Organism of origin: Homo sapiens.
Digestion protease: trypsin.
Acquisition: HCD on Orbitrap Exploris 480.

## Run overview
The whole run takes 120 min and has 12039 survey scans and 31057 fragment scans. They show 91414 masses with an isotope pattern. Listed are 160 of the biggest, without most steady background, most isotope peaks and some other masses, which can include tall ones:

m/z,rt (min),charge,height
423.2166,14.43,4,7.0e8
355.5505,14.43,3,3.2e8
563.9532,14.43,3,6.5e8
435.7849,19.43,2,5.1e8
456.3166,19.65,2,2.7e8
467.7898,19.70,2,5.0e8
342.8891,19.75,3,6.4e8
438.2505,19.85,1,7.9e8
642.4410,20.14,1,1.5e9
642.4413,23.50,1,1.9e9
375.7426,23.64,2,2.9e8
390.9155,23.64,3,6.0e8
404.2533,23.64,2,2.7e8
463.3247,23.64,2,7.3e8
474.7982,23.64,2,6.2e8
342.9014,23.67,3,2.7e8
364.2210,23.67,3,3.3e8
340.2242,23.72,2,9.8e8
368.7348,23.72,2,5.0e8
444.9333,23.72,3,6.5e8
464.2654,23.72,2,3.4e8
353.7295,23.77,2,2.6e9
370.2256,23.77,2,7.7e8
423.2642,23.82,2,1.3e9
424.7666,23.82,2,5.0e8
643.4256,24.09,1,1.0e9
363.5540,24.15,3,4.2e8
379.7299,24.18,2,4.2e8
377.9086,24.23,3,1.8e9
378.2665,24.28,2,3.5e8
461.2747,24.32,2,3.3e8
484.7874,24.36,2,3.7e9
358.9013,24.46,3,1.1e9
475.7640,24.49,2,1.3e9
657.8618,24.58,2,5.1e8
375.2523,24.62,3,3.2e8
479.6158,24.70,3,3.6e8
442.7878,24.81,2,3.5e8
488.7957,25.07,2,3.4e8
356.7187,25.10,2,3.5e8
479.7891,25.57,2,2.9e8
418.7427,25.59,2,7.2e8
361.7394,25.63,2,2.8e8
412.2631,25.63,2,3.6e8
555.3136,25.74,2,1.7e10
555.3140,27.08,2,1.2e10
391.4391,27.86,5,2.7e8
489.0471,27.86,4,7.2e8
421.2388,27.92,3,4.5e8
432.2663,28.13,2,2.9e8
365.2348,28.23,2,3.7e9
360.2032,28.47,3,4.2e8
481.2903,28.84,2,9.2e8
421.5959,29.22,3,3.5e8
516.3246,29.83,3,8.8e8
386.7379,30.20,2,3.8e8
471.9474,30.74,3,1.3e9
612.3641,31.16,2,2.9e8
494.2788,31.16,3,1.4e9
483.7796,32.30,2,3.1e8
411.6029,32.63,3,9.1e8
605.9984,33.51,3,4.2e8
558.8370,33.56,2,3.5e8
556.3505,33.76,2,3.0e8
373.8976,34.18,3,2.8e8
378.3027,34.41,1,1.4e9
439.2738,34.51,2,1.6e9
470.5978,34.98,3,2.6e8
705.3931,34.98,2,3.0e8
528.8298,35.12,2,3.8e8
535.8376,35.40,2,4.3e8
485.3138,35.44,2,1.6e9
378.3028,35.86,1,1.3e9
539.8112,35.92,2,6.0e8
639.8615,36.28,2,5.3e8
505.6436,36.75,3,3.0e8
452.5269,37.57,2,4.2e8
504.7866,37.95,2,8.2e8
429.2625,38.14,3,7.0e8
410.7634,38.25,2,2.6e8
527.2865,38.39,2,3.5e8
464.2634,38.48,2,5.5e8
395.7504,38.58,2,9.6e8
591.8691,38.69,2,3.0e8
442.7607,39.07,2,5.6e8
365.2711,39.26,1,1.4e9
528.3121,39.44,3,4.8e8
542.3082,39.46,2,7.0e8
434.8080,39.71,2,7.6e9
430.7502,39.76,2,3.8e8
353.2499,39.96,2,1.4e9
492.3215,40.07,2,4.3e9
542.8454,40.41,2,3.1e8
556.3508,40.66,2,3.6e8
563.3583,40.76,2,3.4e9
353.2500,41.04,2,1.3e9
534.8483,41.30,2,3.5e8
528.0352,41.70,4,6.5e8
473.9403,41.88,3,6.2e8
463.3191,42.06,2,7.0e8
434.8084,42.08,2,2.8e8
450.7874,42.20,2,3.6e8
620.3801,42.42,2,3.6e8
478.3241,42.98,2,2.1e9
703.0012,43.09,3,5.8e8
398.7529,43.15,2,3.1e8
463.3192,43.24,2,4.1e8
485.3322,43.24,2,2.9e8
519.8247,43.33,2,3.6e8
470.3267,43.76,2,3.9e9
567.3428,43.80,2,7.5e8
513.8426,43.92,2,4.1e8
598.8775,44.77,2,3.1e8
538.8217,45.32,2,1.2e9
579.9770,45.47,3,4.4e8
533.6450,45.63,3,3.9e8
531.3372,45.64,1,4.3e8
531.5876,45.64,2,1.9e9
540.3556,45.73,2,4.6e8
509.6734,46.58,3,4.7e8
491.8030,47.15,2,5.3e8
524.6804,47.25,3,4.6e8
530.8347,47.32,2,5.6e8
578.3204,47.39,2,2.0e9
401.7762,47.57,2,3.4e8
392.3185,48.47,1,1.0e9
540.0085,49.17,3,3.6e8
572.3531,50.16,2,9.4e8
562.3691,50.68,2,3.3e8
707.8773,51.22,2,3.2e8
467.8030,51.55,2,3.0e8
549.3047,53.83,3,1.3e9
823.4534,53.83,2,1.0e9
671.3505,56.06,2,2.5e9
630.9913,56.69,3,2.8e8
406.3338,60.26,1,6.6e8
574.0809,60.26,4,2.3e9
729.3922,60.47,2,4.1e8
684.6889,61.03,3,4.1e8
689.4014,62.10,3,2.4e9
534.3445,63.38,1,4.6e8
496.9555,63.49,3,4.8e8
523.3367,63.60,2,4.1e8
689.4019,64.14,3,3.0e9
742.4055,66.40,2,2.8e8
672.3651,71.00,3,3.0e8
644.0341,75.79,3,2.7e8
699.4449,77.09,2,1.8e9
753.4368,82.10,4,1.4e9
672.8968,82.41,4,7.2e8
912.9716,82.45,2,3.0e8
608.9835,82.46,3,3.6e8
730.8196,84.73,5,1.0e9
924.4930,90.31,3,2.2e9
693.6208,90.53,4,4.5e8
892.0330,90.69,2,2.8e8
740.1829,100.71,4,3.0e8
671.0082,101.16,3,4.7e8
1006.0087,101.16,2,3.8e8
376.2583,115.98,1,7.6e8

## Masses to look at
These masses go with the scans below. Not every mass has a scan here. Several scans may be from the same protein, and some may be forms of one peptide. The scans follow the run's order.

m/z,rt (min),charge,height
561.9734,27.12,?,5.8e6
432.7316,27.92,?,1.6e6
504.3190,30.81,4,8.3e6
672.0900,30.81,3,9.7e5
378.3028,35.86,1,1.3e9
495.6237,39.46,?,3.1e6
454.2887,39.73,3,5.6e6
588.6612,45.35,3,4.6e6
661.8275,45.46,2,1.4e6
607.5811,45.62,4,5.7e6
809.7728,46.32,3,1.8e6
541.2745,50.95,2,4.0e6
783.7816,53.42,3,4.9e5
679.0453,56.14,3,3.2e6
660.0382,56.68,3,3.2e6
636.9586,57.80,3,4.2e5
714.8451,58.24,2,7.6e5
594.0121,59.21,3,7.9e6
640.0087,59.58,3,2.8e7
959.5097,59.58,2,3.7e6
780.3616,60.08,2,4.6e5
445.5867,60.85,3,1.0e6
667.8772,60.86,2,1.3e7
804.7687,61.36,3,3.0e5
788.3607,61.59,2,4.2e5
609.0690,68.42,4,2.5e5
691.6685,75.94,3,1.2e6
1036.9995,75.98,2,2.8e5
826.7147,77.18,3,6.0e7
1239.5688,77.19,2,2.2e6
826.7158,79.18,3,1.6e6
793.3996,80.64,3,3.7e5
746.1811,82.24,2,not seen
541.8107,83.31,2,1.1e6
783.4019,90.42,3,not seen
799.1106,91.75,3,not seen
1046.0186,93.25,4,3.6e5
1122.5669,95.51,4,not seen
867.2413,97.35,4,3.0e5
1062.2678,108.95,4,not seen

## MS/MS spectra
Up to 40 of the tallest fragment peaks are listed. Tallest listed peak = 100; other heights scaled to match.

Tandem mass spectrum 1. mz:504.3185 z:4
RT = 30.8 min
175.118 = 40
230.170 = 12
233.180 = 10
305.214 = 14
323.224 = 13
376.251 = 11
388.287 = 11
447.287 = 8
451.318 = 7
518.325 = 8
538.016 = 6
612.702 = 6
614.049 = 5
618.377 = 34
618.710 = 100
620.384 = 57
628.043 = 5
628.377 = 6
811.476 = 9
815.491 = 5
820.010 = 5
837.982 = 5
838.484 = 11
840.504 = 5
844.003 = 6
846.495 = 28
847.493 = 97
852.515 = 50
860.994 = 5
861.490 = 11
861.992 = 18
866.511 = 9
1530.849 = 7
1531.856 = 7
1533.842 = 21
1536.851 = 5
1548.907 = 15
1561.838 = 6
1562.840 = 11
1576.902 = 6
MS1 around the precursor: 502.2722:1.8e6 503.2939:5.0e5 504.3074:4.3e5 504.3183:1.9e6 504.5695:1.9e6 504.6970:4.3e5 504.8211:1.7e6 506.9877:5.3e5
Candidate sequences: {"(+304.21)-AAATQK(+304.21)K(+304.21)VER": 0.90}
From: Fibrinogen beta chain (FGB, P02675)
Ions assigned:
- 175.118: y1
- 305.214: intact tag
- 376.251: b1
- 447.287: b2
- 518.325: b3
- 538.016: b7+++
- 614.049: b9+++
- 820.010: y9++

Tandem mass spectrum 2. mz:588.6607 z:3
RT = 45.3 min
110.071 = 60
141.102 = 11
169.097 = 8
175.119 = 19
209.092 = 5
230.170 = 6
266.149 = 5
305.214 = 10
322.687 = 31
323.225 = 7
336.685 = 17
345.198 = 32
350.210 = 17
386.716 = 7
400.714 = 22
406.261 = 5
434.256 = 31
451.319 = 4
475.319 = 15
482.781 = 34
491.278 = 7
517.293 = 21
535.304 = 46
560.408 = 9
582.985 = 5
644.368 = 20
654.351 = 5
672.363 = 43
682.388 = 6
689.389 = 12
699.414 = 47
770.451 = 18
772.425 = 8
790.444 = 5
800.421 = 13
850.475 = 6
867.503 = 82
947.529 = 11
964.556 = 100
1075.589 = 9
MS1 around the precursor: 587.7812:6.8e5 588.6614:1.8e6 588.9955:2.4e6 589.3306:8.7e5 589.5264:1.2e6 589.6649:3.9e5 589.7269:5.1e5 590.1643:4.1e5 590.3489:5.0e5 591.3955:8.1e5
Candidate sequences: {"(+304.21)-Q(+0.98)THQPPAPNSLIR": 0.99}
From: Complement C1q subcomponent subunit C (C1QC, P02747)
Ions assigned:
- 110.071: imm H
- 141.102: int. PA-CO
- 169.097: int. PA
- 175.119: y1
- 266.149: int. PPA
- 305.214: intact tag
- 336.685: b3++
- 350.210: y6++
- 400.714: b4++
- 406.261: a1
- 434.256: b1
- 482.781: y9++
- 517.293: b2-H2O
- 535.304: b2
- 582.985: parent-NH3+++
- 644.368: a3
- 654.351: b3-H2O
- 672.363: b3
- 682.388: y6-NH3
- 699.414: y6
- 770.451: y7
- 772.425: a4
- 800.421: b4
- 850.475: y8-NH3
- 867.503: y8
- 947.529: y9-NH3
- 964.556: y9
- 1075.589: y10-NH3

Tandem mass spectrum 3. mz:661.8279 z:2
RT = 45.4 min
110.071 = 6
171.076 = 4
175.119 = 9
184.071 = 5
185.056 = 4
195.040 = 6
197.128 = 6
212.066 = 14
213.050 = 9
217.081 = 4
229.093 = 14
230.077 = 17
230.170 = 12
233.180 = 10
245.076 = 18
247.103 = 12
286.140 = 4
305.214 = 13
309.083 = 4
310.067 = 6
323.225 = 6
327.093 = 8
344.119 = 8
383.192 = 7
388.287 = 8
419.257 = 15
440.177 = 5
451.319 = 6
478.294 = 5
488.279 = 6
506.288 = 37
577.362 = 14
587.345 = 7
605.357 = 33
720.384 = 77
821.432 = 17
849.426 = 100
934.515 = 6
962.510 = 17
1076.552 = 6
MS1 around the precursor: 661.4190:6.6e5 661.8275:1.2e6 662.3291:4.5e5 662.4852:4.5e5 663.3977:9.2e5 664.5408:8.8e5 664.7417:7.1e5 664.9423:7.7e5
Candidate sequences: {"(+304.21)-NSVDELNNN": 0.99}
From: Fibrinogen beta chain (FGB, P02675)
Ions assigned:
- 217.081: int. DE-CO
- 229.093: y2-H2O
- 230.077: y2-NH3
- 245.076: int. DE
- 247.103: y2
- 305.214: intact tag
- 344.119: y3-NH3
- 419.257: b1
- 478.294: a2
- 488.279: b2-H2O
- 506.288: b2
- 577.362: a3
- 587.345: b3-H2O
- 605.357: b3
- 720.384: b4
- 821.432: a5
- 849.426: b5
- 934.515: a6
- 962.510: b6
- 1076.552: b7

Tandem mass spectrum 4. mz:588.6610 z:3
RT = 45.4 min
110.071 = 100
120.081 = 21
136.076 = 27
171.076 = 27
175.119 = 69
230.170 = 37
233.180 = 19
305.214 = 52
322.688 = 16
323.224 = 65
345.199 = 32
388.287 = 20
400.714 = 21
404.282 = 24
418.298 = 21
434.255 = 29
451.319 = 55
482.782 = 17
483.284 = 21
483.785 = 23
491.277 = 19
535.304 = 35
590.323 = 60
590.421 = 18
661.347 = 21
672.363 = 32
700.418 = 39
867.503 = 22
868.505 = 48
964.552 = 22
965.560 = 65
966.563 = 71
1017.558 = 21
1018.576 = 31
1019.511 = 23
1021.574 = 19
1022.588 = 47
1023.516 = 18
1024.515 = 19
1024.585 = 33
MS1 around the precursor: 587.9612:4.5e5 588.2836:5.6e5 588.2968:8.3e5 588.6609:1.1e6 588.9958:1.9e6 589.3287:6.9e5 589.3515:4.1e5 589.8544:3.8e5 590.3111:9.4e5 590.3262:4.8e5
Same precursor as scan 2 and at about the same time. Shared peaks include scan 2's b1, b2, b3, b4++, y1, y8, y9 and y9++.
Candidate sequences: {"(+304.21)-Q(+0.98)THQPPAPNSLIR": 0.98}
From: Complement C1q subcomponent subunit C (C1QC, P02747)
Ions assigned:
- 110.071: imm H
- 175.119: y1
- 305.214: intact tag
- 400.714: b4++
- 434.255: b1
- 482.782: y9++
- 483.284: y9++ M+1
- 483.785: y9++ M+2
- 535.304: b2
- 672.363: b3
- 867.503: y8
- 964.552: y9

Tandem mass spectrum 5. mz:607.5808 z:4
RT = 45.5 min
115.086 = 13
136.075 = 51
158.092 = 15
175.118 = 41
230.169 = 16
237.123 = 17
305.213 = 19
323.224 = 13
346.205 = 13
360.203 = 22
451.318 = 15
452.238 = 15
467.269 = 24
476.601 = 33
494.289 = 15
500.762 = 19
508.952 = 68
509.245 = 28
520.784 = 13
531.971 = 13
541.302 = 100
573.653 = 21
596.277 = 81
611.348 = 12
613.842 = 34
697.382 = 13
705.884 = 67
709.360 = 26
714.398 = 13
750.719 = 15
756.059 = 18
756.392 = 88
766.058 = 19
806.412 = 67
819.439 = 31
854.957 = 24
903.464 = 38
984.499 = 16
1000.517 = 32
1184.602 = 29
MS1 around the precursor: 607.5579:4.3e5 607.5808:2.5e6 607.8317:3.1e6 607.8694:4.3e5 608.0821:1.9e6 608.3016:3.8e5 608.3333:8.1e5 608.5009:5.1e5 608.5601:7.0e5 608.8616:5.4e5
Candidate sequences: {"(+304.21)-REEAPSLRP(+15.99)APPPISGGGYR": 0.65, "(+304.21)-REEAP(+15.99)SLRPAPPPISGGGYR": 0.10}
From: Fibrinogen beta chain (FGB, P02675), if the peptide is right
Ions assigned under the best match:
- 136.075: imm Y
- 158.092: y1-NH3
- 175.118: y1
- 305.213: intact tag
- 360.203: b3++
- 452.238: y9++
- 476.601: b10+++
- 500.762: y10++
- 508.952: b11+++
- 509.245: y5
- 541.302: b12+++
- 573.653: b13+++
- 596.277: y6
- 611.348: b14+++
- 613.842: b8-NH3++
- 697.382: b18+++
- 705.884: b10-NH3++
- 709.360: y7
- 714.398: b10++
- 806.412: y8
- 819.439: y16++
- 854.957: y17++
- 903.464: y9
- 1000.517: y10
- 1184.602: y12

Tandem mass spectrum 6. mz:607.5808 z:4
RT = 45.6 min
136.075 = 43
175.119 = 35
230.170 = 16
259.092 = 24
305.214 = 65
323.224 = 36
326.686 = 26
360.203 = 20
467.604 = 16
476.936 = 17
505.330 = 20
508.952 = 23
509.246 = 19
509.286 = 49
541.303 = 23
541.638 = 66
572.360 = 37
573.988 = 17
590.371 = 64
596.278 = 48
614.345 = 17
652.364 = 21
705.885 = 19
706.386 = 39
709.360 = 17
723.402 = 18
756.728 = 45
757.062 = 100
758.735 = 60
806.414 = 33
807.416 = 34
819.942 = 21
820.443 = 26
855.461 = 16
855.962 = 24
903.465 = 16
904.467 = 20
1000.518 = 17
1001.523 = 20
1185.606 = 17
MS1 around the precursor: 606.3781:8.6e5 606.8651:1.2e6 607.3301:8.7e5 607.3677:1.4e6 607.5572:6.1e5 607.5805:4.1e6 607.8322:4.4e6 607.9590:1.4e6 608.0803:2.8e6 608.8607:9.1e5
Candidate sequences: {"(+304.21)-REEAPSLRP(+15.99)APPPISGGGYR": 0.20, "(+304.21)-REEAP(+15.99)SLRPAPPPISGGGYR": 0.20}
From: Fibrinogen beta chain (FGB, P02675), if the peptide is right
Ions assigned under the best match:
- 136.075: imm Y
- 175.119: y1
- 305.214: intact tag
- 360.203: b3++
- 508.952: b11+++
- 509.246: y5
- 541.303: b12+++
- 596.278: y6
- 705.885: b10-NH3++
- 709.360: y7
- 806.414: y8
- 807.416: y8 M+1
- 903.465: y9
- 1000.518: y10
- 1001.523: y10 M+1

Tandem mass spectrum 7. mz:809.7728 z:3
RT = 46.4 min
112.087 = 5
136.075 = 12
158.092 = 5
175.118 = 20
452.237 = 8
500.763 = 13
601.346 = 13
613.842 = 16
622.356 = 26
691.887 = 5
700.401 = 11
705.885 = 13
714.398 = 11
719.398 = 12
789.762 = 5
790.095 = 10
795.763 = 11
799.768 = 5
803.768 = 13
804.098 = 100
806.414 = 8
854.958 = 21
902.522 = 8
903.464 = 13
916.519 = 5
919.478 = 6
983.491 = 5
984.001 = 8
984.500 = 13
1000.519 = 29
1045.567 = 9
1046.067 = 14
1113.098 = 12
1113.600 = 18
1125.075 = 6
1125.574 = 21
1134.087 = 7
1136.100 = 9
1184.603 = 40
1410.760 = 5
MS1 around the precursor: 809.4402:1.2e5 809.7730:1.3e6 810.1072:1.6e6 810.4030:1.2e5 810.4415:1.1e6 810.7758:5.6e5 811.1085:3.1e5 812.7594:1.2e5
Candidate sequences: {"(+304.21)-REEAPSLRP(+15.99)APPPISGGGYR": 0.75}
From: Fibrinogen beta chain (FGB, P02675), if the peptide is right
Ions assigned:
- 112.087: imm R-NH3
- 136.075: imm Y
- 158.092: y1-NH3
- 175.118: y1
- 452.237: y9++
- 500.763: y10++
- 613.842: b8-NH3++
- 622.356: b8++
- 705.885: b10-NH3++
- 714.398: b10++
- 719.398: b3
- 803.768: parent-H2O+++
- 804.098: parent-NH3+++
- 806.414: y8
- 854.958: y17++
- 903.464: y9
- 916.519: b14++
- 919.478: y18++
- 983.491: y10-NH3
- 984.001: y19++
- 984.500: y19++ M+1
- 1000.519: y10
- 1045.567: b18++
- 1046.067: b18++ M+1
- 1184.603: y12
- 1410.760: b10-NH3

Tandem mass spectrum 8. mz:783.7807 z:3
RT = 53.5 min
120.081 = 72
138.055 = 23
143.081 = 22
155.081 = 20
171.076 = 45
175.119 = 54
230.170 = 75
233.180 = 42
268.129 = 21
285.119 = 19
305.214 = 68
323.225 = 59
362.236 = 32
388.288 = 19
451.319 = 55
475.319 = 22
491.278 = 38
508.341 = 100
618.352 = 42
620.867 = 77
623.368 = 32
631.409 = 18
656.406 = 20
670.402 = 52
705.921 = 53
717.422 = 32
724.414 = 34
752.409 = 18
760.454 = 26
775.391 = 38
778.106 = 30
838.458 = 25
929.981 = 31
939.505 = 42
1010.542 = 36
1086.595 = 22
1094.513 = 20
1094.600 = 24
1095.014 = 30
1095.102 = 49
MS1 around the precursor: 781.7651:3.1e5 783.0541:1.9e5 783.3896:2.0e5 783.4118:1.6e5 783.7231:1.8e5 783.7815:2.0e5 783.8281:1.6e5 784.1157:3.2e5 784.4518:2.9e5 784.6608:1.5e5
Candidate sequences: {"(+304.21)-K(+304.21)QGFGNVATNTDGK(+304.21)": 0.99}
From: Fibrinogen beta chain (FGB, P02675)
Ions assigned:
- 120.081: imm F
- 305.214: intact tag
- 451.319: y1
- 508.341: y2
- 620.867: b6++
- 623.368: y3
- 670.402: b7++
- 705.921: b8++
- 724.414: y4
- 778.106: parent-NH3+++
- 838.458: y5
- 939.505: y6
- 1010.542: y7

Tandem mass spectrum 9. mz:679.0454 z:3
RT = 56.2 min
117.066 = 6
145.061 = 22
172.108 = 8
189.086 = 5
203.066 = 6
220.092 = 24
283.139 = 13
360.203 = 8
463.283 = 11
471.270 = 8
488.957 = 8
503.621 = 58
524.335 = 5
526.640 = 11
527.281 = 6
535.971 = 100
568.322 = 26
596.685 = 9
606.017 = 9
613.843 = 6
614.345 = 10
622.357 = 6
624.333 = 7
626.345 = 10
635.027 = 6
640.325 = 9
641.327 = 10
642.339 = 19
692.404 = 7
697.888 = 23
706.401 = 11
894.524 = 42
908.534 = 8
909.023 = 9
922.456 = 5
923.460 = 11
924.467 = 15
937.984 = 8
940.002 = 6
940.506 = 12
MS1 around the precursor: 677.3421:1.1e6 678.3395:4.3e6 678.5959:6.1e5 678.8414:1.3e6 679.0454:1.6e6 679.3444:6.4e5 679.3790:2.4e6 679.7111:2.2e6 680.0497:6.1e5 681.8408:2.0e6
Candidate sequences: {"(+304.21)-REEAPSLRPAPPPISGG": 0.85}
From: Fibrinogen beta chain (FGB, P02675)
Ions assigned:
- 220.092: y3
- 360.203: b3++
- 527.281: y6
- 613.843: b8-NH3++
- 614.345: y13-H2O++
- 622.357: b8++
- 624.333: y7
- 697.888: b10-NH3++
- 706.401: b10++

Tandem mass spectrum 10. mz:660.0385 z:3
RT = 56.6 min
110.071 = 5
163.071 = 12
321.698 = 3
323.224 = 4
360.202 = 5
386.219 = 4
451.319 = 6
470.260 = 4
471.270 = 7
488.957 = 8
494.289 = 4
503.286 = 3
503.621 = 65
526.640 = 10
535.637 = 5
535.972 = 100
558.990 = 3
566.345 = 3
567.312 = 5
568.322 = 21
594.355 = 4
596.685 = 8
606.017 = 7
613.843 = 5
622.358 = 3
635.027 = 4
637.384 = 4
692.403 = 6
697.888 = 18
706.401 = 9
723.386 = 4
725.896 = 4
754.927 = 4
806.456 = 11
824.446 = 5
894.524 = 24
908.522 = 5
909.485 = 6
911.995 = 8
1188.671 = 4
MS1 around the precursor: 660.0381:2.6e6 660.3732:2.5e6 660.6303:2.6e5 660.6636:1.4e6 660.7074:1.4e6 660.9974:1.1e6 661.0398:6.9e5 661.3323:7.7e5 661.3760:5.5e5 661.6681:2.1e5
Relative to scan 9, this peptide measures about 57.02 Da lighter. Recurring here: that scan's b3++, b8++ and b10++. Shifted by that mass: scan 9's y3 to 163.071 (y2 here), y6 to 470.260 (y5 here), y7 to 567.312 (y6 here).
Candidate sequences: {"(+304.21)-REEAPSLRPAPPPISG": 0.85}
From: Fibrinogen beta chain (FGB, P02675)
Ions assigned:
- 163.071: y2
- 360.202: b3++
- 470.260: y5
- 567.312: y6
- 613.843: b8-NH3++
- 622.358: b8++
- 697.888: b10-NH3++
- 706.401: b10++
- 754.927: b11++
- 908.522: b14++
- 1188.671: y12

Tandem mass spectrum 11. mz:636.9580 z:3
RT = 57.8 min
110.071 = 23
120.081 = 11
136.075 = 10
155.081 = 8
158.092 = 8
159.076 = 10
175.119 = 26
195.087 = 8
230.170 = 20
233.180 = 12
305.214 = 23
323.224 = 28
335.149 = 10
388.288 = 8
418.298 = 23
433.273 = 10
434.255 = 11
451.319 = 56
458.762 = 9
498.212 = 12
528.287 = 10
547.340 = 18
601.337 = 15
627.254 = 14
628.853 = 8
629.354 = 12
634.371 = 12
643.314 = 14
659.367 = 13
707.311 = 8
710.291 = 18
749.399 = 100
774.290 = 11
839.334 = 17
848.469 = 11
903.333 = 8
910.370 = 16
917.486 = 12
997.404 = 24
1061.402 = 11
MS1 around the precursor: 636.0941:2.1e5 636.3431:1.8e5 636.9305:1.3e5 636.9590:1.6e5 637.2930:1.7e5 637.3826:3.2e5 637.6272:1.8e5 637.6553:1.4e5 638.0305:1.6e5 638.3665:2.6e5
Candidate sequences: {"(+304.21)-LESDVSAQ(+0.98)M(+15.99)EYC(+57.02)R": 0.99}
From: Fibrinogen beta chain (FGB, P02675)
Ions assigned:
- 136.075: imm Y
- 158.092: y1-NH3
- 159.076: int. SA
- 175.119: y1
- 305.214: intact tag
- 335.149: y2
- 418.298: b1
- 498.212: y3
- 547.340: b2
- 627.254: y4
- 634.371: b3
- 710.291: y5-CH4SO
- 749.399: b4
- 774.290: y5
- 839.334: y6-CH4SO
- 848.469: b5
- 903.333: y6
- 910.370: y7-CH4SO
- 917.486: b6-H2O
- 997.404: y8-CH4SO
- 1061.402: y8

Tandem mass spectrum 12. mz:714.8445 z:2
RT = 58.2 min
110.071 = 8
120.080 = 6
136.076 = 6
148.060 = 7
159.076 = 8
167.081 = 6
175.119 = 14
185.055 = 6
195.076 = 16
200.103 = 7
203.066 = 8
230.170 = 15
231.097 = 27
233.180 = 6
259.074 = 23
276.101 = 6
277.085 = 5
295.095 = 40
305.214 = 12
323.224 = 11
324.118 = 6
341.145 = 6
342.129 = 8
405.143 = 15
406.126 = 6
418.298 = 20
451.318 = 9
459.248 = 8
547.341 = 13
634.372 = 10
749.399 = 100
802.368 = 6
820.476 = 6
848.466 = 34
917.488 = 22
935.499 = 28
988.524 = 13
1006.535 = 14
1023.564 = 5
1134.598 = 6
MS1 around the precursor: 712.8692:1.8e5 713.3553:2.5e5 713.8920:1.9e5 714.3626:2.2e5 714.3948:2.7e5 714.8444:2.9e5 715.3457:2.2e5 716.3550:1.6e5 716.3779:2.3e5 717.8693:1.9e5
Compared with scan 11, the neutral mass is about 480.18 Da lighter. Recurring here: that scan's b1, b2, b3, b4 and b5.
Candidate sequences: {"(+304.21)-LESDVSAQM(+15.99)E": 0.99}
From: Fibrinogen beta chain (FGB, P02675)
Ions assigned:
- 148.060: y1
- 159.076: int. SA
- 185.055: int. SD-H2O
- 200.103: int. AQ
- 203.066: int. SD
- 231.097: y2-CH4SO
- 276.101: int. QM(+15.99)
- 277.085: y2-H2O
- 295.095: y2
- 305.214: intact tag
- 405.143: y3-H2O
- 406.126: y3-NH3
- 418.298: b1
- 547.341: b2
- 634.372: b3
- 749.399: b4
- 820.476: a5
- 848.466: b5
- 917.488: b6-H2O
- 935.499: b6
- 988.524: b7-H2O
- 1006.535: b7
- 1134.598: b8

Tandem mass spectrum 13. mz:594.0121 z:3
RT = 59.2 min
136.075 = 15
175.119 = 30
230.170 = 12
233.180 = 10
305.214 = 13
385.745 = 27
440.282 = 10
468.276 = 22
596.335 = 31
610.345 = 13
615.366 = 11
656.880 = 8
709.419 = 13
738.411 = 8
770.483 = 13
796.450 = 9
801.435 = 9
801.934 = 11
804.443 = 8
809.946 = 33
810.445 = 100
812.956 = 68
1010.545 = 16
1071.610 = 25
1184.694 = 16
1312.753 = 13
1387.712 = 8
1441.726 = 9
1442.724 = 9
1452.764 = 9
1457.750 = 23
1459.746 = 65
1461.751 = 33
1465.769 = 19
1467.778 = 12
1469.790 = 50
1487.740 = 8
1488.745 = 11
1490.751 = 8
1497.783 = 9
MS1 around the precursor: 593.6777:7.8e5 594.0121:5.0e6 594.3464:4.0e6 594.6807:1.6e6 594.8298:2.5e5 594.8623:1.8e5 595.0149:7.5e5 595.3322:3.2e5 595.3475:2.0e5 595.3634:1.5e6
Candidate sequences: {"(+304.21)-YQISVN(+0.98)K(+304.21)YR": 0.99}
From: Fibrinogen beta chain (FGB, P02675)
Ions assigned:
- 136.075: imm Y
- 175.119: y1
- 305.214: intact tag
- 385.745: y3++
- 440.282: a1
- 468.276: b1
- 596.335: b2
- 656.880: y8++
- 709.419: b3
- 770.483: y3
- 796.450: b4
- 1010.545: b6
- 1071.610: y6
- 1184.694: y7
- 1312.753: y8

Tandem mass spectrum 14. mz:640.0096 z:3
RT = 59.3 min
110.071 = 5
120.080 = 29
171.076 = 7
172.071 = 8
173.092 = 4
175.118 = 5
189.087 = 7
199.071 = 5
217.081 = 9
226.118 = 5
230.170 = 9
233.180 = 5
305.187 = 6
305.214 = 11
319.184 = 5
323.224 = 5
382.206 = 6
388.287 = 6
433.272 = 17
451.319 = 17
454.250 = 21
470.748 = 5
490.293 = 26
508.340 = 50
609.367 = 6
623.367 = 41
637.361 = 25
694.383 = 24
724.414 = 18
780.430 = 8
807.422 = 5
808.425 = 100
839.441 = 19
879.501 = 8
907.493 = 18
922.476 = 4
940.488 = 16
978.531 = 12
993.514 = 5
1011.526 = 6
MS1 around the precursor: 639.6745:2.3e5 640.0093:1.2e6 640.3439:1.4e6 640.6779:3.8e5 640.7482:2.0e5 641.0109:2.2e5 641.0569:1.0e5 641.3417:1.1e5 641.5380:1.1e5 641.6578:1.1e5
Against scan 8, the neutral mass is about 431.31 Da lighter. The peaks in common include scan 8's y1, y2, y3 and y4.
Candidate sequences: {"(+304.21)-QGFGNVATN(+0.98)TDGK(+304.21)": 0.99}
From: Fibrinogen beta chain (FGB, P02675)
Ions assigned:
- 120.080: imm F
- 172.071: int. GN
- 173.092: int. AT
- 189.087: int. TN(+0.98)-CO
- 199.071: int. TN(+0.98)-H2O
- 217.081: int. TN(+0.98)
- 305.214: intact tag
- 433.272: b1
- 451.319: y1
- 470.748: y6++
- 490.293: b2
- 508.340: y2
- 609.367: a3
- 623.367: y3
- 637.361: b3
- 694.383: b4
- 724.414: y4
- 780.430: a5
- 808.425: b5
- 839.441: y5
- 879.501: a6
- 907.493: b6
- 922.476: y6-H2O
- 940.488: y6
- 978.531: b7
- 993.514: y7-H2O
- 1011.526: y7

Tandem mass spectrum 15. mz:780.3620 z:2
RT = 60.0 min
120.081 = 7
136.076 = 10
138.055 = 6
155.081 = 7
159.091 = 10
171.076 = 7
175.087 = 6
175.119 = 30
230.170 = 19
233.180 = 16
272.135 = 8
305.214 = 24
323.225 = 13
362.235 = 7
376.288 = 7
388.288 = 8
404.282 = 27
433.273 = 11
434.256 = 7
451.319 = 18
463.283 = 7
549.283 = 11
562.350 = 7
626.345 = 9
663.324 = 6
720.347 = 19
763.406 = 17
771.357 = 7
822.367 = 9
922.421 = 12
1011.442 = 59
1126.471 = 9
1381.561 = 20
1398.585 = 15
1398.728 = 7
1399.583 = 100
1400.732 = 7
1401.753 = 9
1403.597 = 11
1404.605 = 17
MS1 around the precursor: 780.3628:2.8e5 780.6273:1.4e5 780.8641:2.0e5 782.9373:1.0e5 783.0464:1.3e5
Candidate sequences: {"(+304.21)-EDGGGW(+15.99)WYNR": 0.85}
From: Fibrinogen beta chain (FGB, P02675)
Ions assigned:
- 136.076: imm Y
- 159.091: imm W
- 175.119: y1
- 272.135: y2-NH3
- 305.214: intact tag
- 434.256: b1
- 549.283: b2
- 663.324: b4
- 720.347: b5
- 771.357: parent-H2O++
- 922.421: b6
- 1011.442: y8
- 1126.471: y9

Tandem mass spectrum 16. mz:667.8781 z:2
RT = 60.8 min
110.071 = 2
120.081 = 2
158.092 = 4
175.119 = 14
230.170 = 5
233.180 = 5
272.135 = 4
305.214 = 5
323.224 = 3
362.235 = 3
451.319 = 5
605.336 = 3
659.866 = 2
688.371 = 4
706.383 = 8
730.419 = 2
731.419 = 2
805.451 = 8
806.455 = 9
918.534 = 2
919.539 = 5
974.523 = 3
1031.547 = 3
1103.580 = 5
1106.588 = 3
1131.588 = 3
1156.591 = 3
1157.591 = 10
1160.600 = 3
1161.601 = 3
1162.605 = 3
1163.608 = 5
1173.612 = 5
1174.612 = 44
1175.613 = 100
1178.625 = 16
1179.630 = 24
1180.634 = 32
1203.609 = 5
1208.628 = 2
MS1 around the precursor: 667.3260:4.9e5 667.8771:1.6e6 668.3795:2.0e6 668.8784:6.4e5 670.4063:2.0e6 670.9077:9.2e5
Candidate sequences: {"(+304.21)-GGWTVIQNR": 0.90}
From: Fibrinogen beta chain (FGB, P02675)
Ions assigned:
- 158.092: y1-NH3
- 175.119: y1
- 272.135: y2-NH3
- 305.214: intact tag
- 362.235: b1
- 605.336: b3
- 688.371: b4-H2O
- 706.383: b4
- 730.419: y6
- 805.451: b5
- 918.534: b6

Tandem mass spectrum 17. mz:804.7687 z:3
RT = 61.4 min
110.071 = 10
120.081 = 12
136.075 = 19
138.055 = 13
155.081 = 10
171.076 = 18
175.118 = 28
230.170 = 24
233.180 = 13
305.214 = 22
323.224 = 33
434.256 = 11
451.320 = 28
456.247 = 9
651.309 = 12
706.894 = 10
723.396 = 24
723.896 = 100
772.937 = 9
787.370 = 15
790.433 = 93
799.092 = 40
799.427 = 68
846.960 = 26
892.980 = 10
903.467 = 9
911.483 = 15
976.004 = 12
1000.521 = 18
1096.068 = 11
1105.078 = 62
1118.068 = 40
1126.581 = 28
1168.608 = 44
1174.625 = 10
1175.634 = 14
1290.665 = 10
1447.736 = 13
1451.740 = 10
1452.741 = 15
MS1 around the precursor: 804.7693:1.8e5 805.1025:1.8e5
Candidate sequences: not identified

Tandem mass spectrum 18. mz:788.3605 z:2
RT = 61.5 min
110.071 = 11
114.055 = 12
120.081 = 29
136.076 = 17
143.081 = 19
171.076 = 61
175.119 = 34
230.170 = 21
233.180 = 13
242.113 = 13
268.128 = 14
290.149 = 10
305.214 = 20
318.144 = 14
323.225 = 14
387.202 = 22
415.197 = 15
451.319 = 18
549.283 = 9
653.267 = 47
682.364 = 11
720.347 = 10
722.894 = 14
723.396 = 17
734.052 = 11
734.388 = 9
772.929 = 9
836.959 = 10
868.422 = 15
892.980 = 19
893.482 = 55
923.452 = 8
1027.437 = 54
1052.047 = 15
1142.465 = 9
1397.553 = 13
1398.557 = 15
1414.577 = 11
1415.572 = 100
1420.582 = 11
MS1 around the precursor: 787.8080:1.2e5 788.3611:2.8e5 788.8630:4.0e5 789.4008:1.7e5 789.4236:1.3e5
Candidate sequences: {"(+304.21)-EDGGGWW(+31.99)YNR": 0.25, "(+304.21)-EDGGGW(+31.99)WYNR": 0.10}
From: Fibrinogen beta chain (FGB, P02675), if the peptide is right
Ions assigned under the best match:
- 136.076: imm Y
- 175.119: y1
- 305.214: intact tag
- 549.283: b2
- 653.267: y4-NH3
- 720.347: b5
- 1027.437: y8
- 1142.465: y9

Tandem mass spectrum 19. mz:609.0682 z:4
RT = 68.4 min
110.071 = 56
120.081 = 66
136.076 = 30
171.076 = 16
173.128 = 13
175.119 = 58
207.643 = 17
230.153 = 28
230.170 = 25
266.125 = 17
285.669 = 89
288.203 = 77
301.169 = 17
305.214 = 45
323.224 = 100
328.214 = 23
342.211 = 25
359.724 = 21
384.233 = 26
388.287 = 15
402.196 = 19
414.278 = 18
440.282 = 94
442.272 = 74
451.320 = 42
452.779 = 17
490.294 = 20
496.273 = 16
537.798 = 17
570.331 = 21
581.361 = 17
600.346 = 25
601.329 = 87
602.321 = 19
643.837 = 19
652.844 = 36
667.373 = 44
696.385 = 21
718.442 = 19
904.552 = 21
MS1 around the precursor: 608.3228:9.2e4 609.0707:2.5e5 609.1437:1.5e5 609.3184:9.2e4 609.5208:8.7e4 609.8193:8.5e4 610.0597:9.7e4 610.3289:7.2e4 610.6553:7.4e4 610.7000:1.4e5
Candidate sequences: {"(+304.21)-HQLYIDETVNSN(+0.98)IPTN(+0.98)LR": 0.55, "(+304.21)-HQLYIDETVN(+0.98)SNIPTN(+0.98)LR": 0.35}
From: Fibrinogen beta chain (FGB, P02675)
Ions assigned under the best match:
- 110.071: imm H
- 136.076: imm Y
- 175.119: y1
- 285.669: b2++
- 288.203: y2
- 301.169: y5++
- 305.214: intact tag
- 342.211: b3++
- 402.196: int. TVNS
- 414.278: a1
- 442.272: b1
- 537.798: b6++
- 570.331: b2
- 601.329: y5
- 602.321: b7++
- 643.837: b8-H2O++
- 652.844: b8++

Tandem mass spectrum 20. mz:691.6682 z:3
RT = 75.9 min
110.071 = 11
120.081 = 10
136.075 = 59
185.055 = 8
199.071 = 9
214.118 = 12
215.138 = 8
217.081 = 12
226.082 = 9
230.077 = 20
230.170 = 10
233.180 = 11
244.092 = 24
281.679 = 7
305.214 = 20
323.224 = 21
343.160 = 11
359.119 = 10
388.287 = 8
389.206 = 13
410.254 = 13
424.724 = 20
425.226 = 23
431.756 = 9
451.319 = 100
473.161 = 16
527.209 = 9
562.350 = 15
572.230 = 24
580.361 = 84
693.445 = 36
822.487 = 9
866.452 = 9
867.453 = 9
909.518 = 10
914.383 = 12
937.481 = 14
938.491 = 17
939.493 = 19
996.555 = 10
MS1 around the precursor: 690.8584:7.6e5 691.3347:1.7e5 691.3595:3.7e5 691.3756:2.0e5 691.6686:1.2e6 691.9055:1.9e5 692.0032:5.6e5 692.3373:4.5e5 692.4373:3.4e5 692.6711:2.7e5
Candidate sequences: {"DNENVVNEYSSELEK(+304.21)": 0.99}
From: Fibrinogen beta chain (FGB, P02675)
Ions assigned:
- 136.075: imm Y
- 199.071: int. SE-H2O
- 214.118: int. NV
- 217.081: int. SE
- 226.082: int. NE-H2O
- 230.077: b2
- 244.092: int. NE
- 281.679: y2-H2O++
- 305.214: intact tag
- 343.160: int. ENV
- 359.119: b3
- 451.319: y1
- 473.161: b4
- 562.350: y2-H2O
- 572.230: b5
- 580.361: y2
- 693.445: y3
- 822.487: y4
- 909.518: y5
- 914.383: b8
- 996.555: y6

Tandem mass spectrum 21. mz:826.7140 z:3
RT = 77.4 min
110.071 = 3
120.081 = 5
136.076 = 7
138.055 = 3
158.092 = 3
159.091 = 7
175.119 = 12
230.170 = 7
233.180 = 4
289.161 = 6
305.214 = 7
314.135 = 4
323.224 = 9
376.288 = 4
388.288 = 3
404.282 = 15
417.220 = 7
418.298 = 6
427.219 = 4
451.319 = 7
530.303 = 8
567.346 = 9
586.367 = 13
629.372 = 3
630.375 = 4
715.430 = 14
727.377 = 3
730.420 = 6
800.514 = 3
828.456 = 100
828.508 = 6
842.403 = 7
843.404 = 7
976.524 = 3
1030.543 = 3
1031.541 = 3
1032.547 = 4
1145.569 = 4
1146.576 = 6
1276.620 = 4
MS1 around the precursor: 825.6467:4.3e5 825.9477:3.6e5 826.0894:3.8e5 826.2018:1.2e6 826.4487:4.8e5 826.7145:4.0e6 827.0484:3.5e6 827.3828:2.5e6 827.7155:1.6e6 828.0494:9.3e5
Candidate sequences: {"(+304.21)-VYC(+57.02)DM(+15.99)NTEN(+0.98)GGWTVIQNR": 0.90}
From: Fibrinogen beta chain (FGB, P02675)
Ions assigned:
- 136.076: imm Y
- 158.092: y1-NH3
- 159.091: imm W
- 175.119: y1
- 289.161: y2
- 305.214: intact tag
- 376.288: a1
- 404.282: b1
- 417.220: y3
- 530.303: y4
- 567.346: b2
- 629.372: y5
- 727.377: b3
- 730.420: y6
- 842.403: b4
- 843.404: b4 M+1
- 1030.543: y9
- 1031.541: y9 M+1
- 1032.547: y9 M+2
- 1145.569: y10

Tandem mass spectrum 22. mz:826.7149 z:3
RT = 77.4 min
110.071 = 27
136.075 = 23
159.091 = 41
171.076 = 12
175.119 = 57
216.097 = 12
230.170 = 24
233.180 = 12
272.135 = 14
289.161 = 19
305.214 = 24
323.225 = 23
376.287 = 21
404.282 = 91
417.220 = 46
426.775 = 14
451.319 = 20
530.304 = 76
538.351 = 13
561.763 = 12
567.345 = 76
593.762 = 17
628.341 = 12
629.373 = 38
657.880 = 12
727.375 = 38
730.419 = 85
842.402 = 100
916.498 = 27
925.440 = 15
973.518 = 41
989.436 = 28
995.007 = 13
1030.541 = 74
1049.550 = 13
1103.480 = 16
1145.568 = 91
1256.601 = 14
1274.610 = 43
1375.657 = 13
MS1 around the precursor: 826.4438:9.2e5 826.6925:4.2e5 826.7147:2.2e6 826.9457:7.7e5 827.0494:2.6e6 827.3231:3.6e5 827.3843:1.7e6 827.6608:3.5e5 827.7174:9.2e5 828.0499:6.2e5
Same precursor as scan 21 and at about the same time. Recurring here: that scan's y1, y2, y3, y4, y5, y6, y9 and y10.
Candidate sequences: {"(+304.21)-VYC(+57.02)DM(+15.99)NTEN(+0.98)GGWTVIQNR": 0.99}
From: Fibrinogen beta chain (FGB, P02675)
Ions assigned:
- 136.075: imm Y
- 159.091: imm W
- 175.119: y1
- 216.097: int. NT
- 272.135: y2-NH3
- 289.161: y2
- 305.214: intact tag
- 376.287: a1
- 404.282: b1
- 417.220: y3
- 530.304: y4
- 567.345: b2
- 629.373: y5
- 727.375: b3
- 730.419: y6
- 842.402: b4
- 916.498: y7
- 925.440: b5-CH4SO
- 973.518: y8
- 989.436: b5
- 1030.541: y9
- 1103.480: b6
- 1145.568: y10
- 1256.601: y11-H2O
- 1274.610: y11
- 1375.657: y12

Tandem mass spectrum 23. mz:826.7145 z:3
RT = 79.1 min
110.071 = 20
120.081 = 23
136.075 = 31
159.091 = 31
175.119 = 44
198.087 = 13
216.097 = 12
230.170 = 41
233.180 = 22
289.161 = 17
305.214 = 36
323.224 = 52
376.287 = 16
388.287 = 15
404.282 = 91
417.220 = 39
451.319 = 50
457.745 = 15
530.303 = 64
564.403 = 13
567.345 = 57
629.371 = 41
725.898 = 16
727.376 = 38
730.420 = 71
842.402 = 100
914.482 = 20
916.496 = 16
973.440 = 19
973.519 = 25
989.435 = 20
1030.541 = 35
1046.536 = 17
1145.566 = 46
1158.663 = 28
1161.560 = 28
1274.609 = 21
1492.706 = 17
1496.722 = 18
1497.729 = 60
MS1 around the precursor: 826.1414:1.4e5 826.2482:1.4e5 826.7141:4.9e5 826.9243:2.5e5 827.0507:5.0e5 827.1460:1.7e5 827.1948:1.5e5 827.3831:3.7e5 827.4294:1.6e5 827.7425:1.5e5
Same precursor as scan 22, but 2 min later. Shared peaks include that scan's y4, y5, y6, y7, y8, y9, y10 and y11.
Candidate sequences: {"(+304.21)-VYC(+57.02)DM(+15.99)NTEN(+0.98)GGWTVIQNR": 0.90}
From: Fibrinogen beta chain (FGB, P02675)
Ions assigned:
- 136.075: imm Y
- 159.091: imm W
- 175.119: y1
- 198.087: int. NT-H2O
- 216.097: int. NT
- 289.161: y2
- 305.214: intact tag
- 376.287: a1
- 404.282: b1
- 417.220: y3
- 530.303: y4
- 567.345: b2
- 629.371: y5
- 727.376: b3
- 730.420: y6
- 842.402: b4
- 916.496: y7
- 973.519: y8
- 989.435: b5
- 1030.541: y9
- 1145.566: y10
- 1274.609: y11

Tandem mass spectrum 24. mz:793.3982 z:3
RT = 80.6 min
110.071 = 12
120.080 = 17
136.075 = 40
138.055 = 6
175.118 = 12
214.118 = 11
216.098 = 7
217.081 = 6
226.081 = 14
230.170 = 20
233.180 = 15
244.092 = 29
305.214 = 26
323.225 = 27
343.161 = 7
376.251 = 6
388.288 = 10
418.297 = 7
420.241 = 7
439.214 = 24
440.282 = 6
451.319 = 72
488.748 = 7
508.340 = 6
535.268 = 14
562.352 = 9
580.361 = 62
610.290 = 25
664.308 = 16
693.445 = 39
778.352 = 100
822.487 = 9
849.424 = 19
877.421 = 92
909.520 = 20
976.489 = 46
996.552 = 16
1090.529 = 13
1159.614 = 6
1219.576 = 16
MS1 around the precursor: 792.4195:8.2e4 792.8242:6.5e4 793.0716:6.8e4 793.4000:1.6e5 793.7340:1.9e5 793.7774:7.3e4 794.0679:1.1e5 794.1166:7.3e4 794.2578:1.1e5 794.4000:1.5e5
Against scan 20, this peptide measures about 305.19 Da heavier. Shared peaks include scan 20's y1, y2, y3, y4, y5 and y6. Moved by the same mass: that scan's b2 to 535.268, b3 to 664.308, b4 to 778.352, b5 to 877.421, b8 to 1219.576.
Candidate sequences: {"(+304.21)-DN(+0.98)ENVVNEYSSELEK(+304.21)": 0.99}
From: Fibrinogen beta chain (FGB, P02675)
Ions assigned:
- 136.075: imm Y
- 214.118: int. NV
- 216.098: int. EN-CO
- 217.081: int. SE
- 226.081: int. EN-H2O
- 244.092: int. EN
- 305.214: intact tag
- 343.161: int. ENV
- 420.241: b1
- 451.319: y1
- 535.268: b2
- 562.352: y2-H2O
- 580.361: y2
- 664.308: b3
- 693.445: y3
- 778.352: b4
- 822.487: y4
- 849.424: y12-NH3++
- 877.421: b5
- 909.520: y5
- 976.489: b6
- 996.552: y6
- 1090.529: b7
- 1159.614: y7
- 1219.576: b8

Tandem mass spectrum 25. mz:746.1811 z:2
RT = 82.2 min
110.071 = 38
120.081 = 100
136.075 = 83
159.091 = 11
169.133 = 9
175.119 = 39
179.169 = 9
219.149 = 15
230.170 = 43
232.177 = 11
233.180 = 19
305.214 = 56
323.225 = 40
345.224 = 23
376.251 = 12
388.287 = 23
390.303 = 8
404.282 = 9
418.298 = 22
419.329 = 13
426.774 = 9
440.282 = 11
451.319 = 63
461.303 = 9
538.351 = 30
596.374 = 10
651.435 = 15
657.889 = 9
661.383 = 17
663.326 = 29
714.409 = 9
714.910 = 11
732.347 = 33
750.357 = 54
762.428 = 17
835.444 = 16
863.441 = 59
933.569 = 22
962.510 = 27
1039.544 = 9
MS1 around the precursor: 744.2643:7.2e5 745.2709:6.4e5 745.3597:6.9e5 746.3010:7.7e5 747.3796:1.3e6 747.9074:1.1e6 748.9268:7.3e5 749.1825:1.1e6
Candidate sequences: unknown

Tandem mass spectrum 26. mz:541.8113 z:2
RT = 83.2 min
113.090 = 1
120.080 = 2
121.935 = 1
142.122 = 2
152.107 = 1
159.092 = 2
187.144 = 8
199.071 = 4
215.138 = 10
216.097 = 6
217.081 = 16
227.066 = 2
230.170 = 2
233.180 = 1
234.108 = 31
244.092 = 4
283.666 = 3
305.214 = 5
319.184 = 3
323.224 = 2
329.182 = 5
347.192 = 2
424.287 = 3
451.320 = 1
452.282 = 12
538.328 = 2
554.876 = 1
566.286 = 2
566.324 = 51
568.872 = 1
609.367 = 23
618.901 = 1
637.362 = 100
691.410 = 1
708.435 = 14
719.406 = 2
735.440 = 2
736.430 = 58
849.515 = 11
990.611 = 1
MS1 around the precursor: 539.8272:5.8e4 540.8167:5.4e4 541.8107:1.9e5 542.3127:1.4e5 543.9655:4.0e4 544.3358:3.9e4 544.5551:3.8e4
Candidate sequences: {"(+304.21)-FNAVLTN": 0.95}
From: Complement C1q subcomponent subunit C (C1QC, P02747)
Ions assigned:
- 120.080: imm F
- 187.144: int. LT-CO
- 215.138: int. LT
- 216.097: y2-H2O
- 217.081: y2-NH3
- 234.108: y2
- 305.214: intact tag
- 329.182: y3-H2O
- 347.192: y3
- 424.287: a1
- 452.282: b1
- 538.328: a2
- 566.324: b2
- 609.367: a3
- 637.362: b3
- 708.435: a4
- 719.406: b4-NH3
- 736.430: b4
- 849.515: b5

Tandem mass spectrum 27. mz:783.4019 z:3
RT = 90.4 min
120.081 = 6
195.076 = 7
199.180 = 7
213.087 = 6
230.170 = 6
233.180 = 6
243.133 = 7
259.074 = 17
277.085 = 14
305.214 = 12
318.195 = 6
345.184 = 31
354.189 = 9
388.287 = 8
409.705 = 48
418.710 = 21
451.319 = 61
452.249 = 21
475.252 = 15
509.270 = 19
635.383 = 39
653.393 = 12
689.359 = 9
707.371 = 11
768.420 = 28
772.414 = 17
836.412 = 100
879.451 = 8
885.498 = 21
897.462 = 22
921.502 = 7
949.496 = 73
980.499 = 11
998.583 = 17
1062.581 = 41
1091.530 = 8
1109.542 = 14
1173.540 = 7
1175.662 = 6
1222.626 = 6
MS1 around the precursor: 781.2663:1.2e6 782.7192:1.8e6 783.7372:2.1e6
Candidate sequences: {"(+304.21)-M(+15.99)GPTELLIEM(+31.99)EDWK(+304.21)": 0.55, "(+304.21)-M(+15.99)GPTELLIEMEDW(+31.99)K(+304.21)": 0.30}
From: Fibrinogen beta chain (FGB, P02675)
Ions assigned under the best match:
- 243.133: int. EL
- 305.214: intact tag
- 451.319: y1
- 452.249: b1
- 509.270: b2
- 689.359: b4-H2O
- 707.371: b4
- 772.414: b5-CH4SO
- 836.412: b5
- 885.498: b6-CH4SO
- 921.502: a6
- 949.496: b6
- 998.583: b7-CH4SO
- 1062.581: b7
- 1173.540: y6
- 1175.662: b8

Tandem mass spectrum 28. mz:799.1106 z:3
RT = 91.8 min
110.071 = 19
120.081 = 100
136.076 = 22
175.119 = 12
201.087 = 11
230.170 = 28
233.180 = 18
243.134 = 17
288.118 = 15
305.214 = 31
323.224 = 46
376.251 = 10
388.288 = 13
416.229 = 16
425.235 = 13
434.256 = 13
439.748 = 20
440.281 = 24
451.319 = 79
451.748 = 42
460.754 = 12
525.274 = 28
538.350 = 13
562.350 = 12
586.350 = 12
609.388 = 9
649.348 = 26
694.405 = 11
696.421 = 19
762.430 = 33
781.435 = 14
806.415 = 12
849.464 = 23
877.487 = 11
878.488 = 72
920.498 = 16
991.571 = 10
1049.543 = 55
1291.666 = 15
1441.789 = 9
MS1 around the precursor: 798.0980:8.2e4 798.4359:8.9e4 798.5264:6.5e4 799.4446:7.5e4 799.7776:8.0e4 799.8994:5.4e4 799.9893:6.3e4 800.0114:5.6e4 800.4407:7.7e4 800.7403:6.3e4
Candidate sequences: {"(+304.21)-ESQISAEIELLPTNDK(+304.21)": 0.99}
From: AP-2 complex subunit mu (AP2M1, Q96CW1)
Ions assigned:
- 288.118: int. SAE
- 305.214: intact tag
- 434.256: b1
- 439.748: y5++
- 451.319: y1
- 649.348: b3
- 762.430: b4
- 781.435: y4
- 849.464: b5
- 878.488: y5
- 920.498: b6
- 991.571: y6
- 1049.543: b7
- 1291.666: b9

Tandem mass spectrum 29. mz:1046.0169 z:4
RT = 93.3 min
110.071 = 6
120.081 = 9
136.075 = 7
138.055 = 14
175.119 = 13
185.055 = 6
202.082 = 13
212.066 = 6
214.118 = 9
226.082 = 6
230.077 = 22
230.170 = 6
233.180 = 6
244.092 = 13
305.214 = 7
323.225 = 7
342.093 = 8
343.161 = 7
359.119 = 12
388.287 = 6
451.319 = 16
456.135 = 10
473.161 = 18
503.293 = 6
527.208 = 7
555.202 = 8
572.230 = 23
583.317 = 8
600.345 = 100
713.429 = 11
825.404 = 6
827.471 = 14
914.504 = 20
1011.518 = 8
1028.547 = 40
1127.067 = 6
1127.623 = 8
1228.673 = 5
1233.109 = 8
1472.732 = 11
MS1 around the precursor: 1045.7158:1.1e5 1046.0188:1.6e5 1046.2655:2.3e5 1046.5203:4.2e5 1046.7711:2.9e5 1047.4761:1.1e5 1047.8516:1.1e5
Relative to scan 20, this peptide measures about 2108.06 Da heavier. Shared peaks include scan 20's b2, b3, b4 and b5.
Candidate sequences: {"DNENVVNEYSSELEK(+304.21)HQLYIDETVNSNIPTNLR": 0.90}
From: Fibrinogen beta chain (FGB, P02675)
Ions assigned:
- 110.071: imm H
- 136.075: imm Y
- 175.119: y1
- 202.082: a2
- 212.066: b2-H2O
- 214.118: int. NV
- 226.082: int. NE-H2O
- 230.077: b2
- 244.092: int. NE
- 305.214: intact tag
- 342.093: b3-NH3
- 343.161: int. ENV
- 359.119: b3
- 456.135: b4-NH3
- 473.161: b4
- 503.293: y4
- 555.202: b5-NH3
- 572.230: b5
- 583.317: y5-NH3
- 600.345: y5
- 713.429: y6
- 827.471: y7
- 914.504: y8
- 1011.518: y9-NH3
- 1028.547: y9
- 1127.623: y10
- 1228.673: y11
- 1472.732: y13

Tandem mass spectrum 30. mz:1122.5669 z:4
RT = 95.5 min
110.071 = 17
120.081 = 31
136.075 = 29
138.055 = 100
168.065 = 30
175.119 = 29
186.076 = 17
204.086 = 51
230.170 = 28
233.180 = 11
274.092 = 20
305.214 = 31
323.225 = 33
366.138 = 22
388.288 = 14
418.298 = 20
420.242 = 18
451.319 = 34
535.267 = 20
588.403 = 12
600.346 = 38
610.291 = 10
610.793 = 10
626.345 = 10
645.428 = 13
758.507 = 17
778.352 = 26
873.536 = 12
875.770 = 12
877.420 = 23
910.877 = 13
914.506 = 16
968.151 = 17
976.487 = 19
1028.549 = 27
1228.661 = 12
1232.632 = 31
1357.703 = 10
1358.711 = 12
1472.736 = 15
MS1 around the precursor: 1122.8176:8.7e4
Candidate sequences: {"(+304.21)-DN(+0.98)ENVVNEYSSELEK(+304.21)HQLYIDETVNSNIPTNLR via the M+1 peak": 0.90}
From: Fibrinogen beta chain (FGB, P02675)
Ions assigned:
- 110.071: imm H
- 136.075: imm Y
- 175.119: y1
- 305.214: intact tag
- 420.242: b1
- 535.267: b2
- 600.346: y5
- 778.352: b4
- 875.770: b17+++
- 877.420: b5
- 914.506: y8
- 976.487: b6
- 1028.549: y9
- 1228.661: y11
- 1357.703: y12
- 1358.711: y12 M+1
- 1472.736: y13

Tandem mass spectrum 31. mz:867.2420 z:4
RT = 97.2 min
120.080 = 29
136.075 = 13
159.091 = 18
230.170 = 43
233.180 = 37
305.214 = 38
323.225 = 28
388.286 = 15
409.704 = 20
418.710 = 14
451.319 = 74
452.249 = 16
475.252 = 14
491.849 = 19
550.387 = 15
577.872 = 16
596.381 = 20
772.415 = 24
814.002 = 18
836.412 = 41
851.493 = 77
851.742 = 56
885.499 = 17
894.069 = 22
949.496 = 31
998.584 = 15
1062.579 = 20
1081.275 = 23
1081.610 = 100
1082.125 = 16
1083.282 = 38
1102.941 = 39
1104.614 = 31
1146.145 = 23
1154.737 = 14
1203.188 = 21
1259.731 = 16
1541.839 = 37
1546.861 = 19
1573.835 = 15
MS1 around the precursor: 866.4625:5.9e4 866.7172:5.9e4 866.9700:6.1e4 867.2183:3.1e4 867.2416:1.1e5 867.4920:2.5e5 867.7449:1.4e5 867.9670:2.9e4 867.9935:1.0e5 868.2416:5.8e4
Candidate sequences: no reliable match

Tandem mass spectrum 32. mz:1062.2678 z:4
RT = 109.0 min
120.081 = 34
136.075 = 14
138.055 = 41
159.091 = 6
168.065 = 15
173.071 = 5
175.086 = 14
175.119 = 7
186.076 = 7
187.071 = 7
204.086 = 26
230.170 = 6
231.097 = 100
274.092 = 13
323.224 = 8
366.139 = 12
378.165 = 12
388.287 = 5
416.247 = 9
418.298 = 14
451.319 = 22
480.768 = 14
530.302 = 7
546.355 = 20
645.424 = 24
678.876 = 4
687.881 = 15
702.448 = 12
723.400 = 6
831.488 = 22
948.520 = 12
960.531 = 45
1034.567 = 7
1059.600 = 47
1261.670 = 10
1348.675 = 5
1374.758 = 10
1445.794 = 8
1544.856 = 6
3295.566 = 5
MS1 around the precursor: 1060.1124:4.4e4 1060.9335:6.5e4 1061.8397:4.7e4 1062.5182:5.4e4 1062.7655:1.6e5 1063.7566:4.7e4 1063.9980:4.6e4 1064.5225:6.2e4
Candidate sequences: {"(+304.21)-LQVGEEVW(+15.99)LAVNDYYDM(+15.99)VGIQGSDSVFSGFLLFPD": 0.40}
From: Complement C1q subcomponent subunit C (C1QC, P02747), if the peptide is right
Ions assigned:
- 120.081: imm F
- 136.075: imm Y
- 159.091: imm W
- 187.071: int. GE
- 231.097: y2
- 378.165: y3
- 418.298: b1
- 546.355: b2
- 645.424: b3
- 702.448: b4
- 831.488: b5
- 960.531: b6
- 1059.600: b7
- 1261.670: b8
- 1374.758: b9
- 1445.794: b10
- 1544.856: b11

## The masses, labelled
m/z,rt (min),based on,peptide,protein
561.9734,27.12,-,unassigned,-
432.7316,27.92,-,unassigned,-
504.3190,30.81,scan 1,(+304.21)-AAATQK(+304.21)K(+304.21)VER,FGB
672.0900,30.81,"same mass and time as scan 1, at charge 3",(+304.21)-AAATQK(+304.21)K(+304.21)VER,FGB
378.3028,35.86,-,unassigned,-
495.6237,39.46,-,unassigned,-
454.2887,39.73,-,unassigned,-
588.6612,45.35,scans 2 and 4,(+304.21)-Q(+0.98)THQPPAPNSLIR,C1QC
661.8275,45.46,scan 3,(+304.21)-NSVDELNNN,FGB
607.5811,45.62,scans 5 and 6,(+304.21)-REEAPSLRP(+15.99)APPPISGGGYR (uncertain),"FGB, if the peptide is right"
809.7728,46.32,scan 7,(+304.21)-REEAPSLRP(+15.99)APPPISGGGYR (uncertain),"FGB, if the peptide is right"
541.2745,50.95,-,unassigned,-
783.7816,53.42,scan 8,(+304.21)-K(+304.21)QGFGNVATNTDGK(+304.21),FGB
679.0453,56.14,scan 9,(+304.21)-REEAPSLRPAPPPISGG,FGB
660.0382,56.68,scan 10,(+304.21)-REEAPSLRPAPPPISG,FGB
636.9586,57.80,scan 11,(+304.21)-LESDVSAQ(+0.98)M(+15.99)EYC(+57.02)R,FGB
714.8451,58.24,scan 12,(+304.21)-LESDVSAQM(+15.99)E,FGB
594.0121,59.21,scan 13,(+304.21)-YQISVN(+0.98)K(+304.21)YR,FGB
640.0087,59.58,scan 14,(+304.21)-QGFGNVATN(+0.98)TDGK(+304.21),FGB
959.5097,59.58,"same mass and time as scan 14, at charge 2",(+304.21)-QGFGNVATN(+0.98)TDGK(+304.21),FGB
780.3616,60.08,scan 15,(+304.21)-EDGGGW(+15.99)WYNR,FGB
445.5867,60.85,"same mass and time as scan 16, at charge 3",(+304.21)-GGWTVIQNR,FGB
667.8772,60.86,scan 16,(+304.21)-GGWTVIQNR,FGB
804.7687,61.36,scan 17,unassigned,-
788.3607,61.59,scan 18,(+304.21)-EDGGGWW(+31.99)YNR (only a guess),"FGB, if the peptide is right"
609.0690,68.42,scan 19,(+304.21)-HQLYIDETVNSN(+0.98)IPTN(+0.98)LR (site uncertain),FGB
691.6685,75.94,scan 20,DNENVVNEYSSELEK(+304.21),FGB
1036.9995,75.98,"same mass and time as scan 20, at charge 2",DNENVVNEYSSELEK(+304.21),FGB
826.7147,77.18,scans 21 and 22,(+304.21)-VYC(+57.02)DM(+15.99)NTEN(+0.98)GGWTVIQNR,FGB
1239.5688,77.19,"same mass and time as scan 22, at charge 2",(+304.21)-VYC(+57.02)DM(+15.99)NTEN(+0.98)GGWTVIQNR,FGB
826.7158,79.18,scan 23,(+304.21)-VYC(+57.02)DM(+15.99)NTEN(+0.98)GGWTVIQNR,FGB
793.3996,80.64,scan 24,(+304.21)-DN(+0.98)ENVVNEYSSELEK(+304.21),FGB
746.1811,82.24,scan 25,unassigned,-
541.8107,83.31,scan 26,(+304.21)-FNAVLTN,C1QC
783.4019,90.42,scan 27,(+304.21)-M(+15.99)GPTELLIEM(+31.99)EDWK(+304.21) (site uncertain),FGB
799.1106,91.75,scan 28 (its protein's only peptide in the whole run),(+304.21)-ESQISAEIELLPTNDK(+304.21),AP2M1 (rests on one peptide)
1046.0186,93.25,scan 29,DNENVVNEYSSELEK(+304.21)HQLYIDETVNSNIPTNLR,FGB
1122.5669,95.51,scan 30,(+304.21)-DN(+0.98)ENVVNEYSSELEK(+304.21)HQLYIDETVNSNIPTNLR via the M+1 peak,FGB
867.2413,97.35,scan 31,unassigned,-
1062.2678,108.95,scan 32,(+304.21)-LQVGEEVW(+15.99)LAVNDYYDM(+15.99)VGIQGSDSVFSGFLLFPD (only a guess),"C1QC, if the peptide is right"

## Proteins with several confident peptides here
- Scans 1, 3, 8, 9, 10, 11, 12, 13, 14, 15, 16, 19, 20, 21, 22, 23, 24, 27, 29 and 30: 16 peptides of Fibrinogen beta chain (FGB, P02675). These scans cover residues 53-69, 78-87, 125-133, 164-196, 212-224, 268-285, 300-313, 335-348, 368-376 and 427-436 of its 491 residues. Scans 5, 6, 7 and 18 may belong here too.
- Scans 2, 4 and 26: 2 peptides of Complement C1q subcomponent subunit C (C1QC, P02747). These scans cover residues 127-146 of its 245 residues. Scan 32 may belong here too.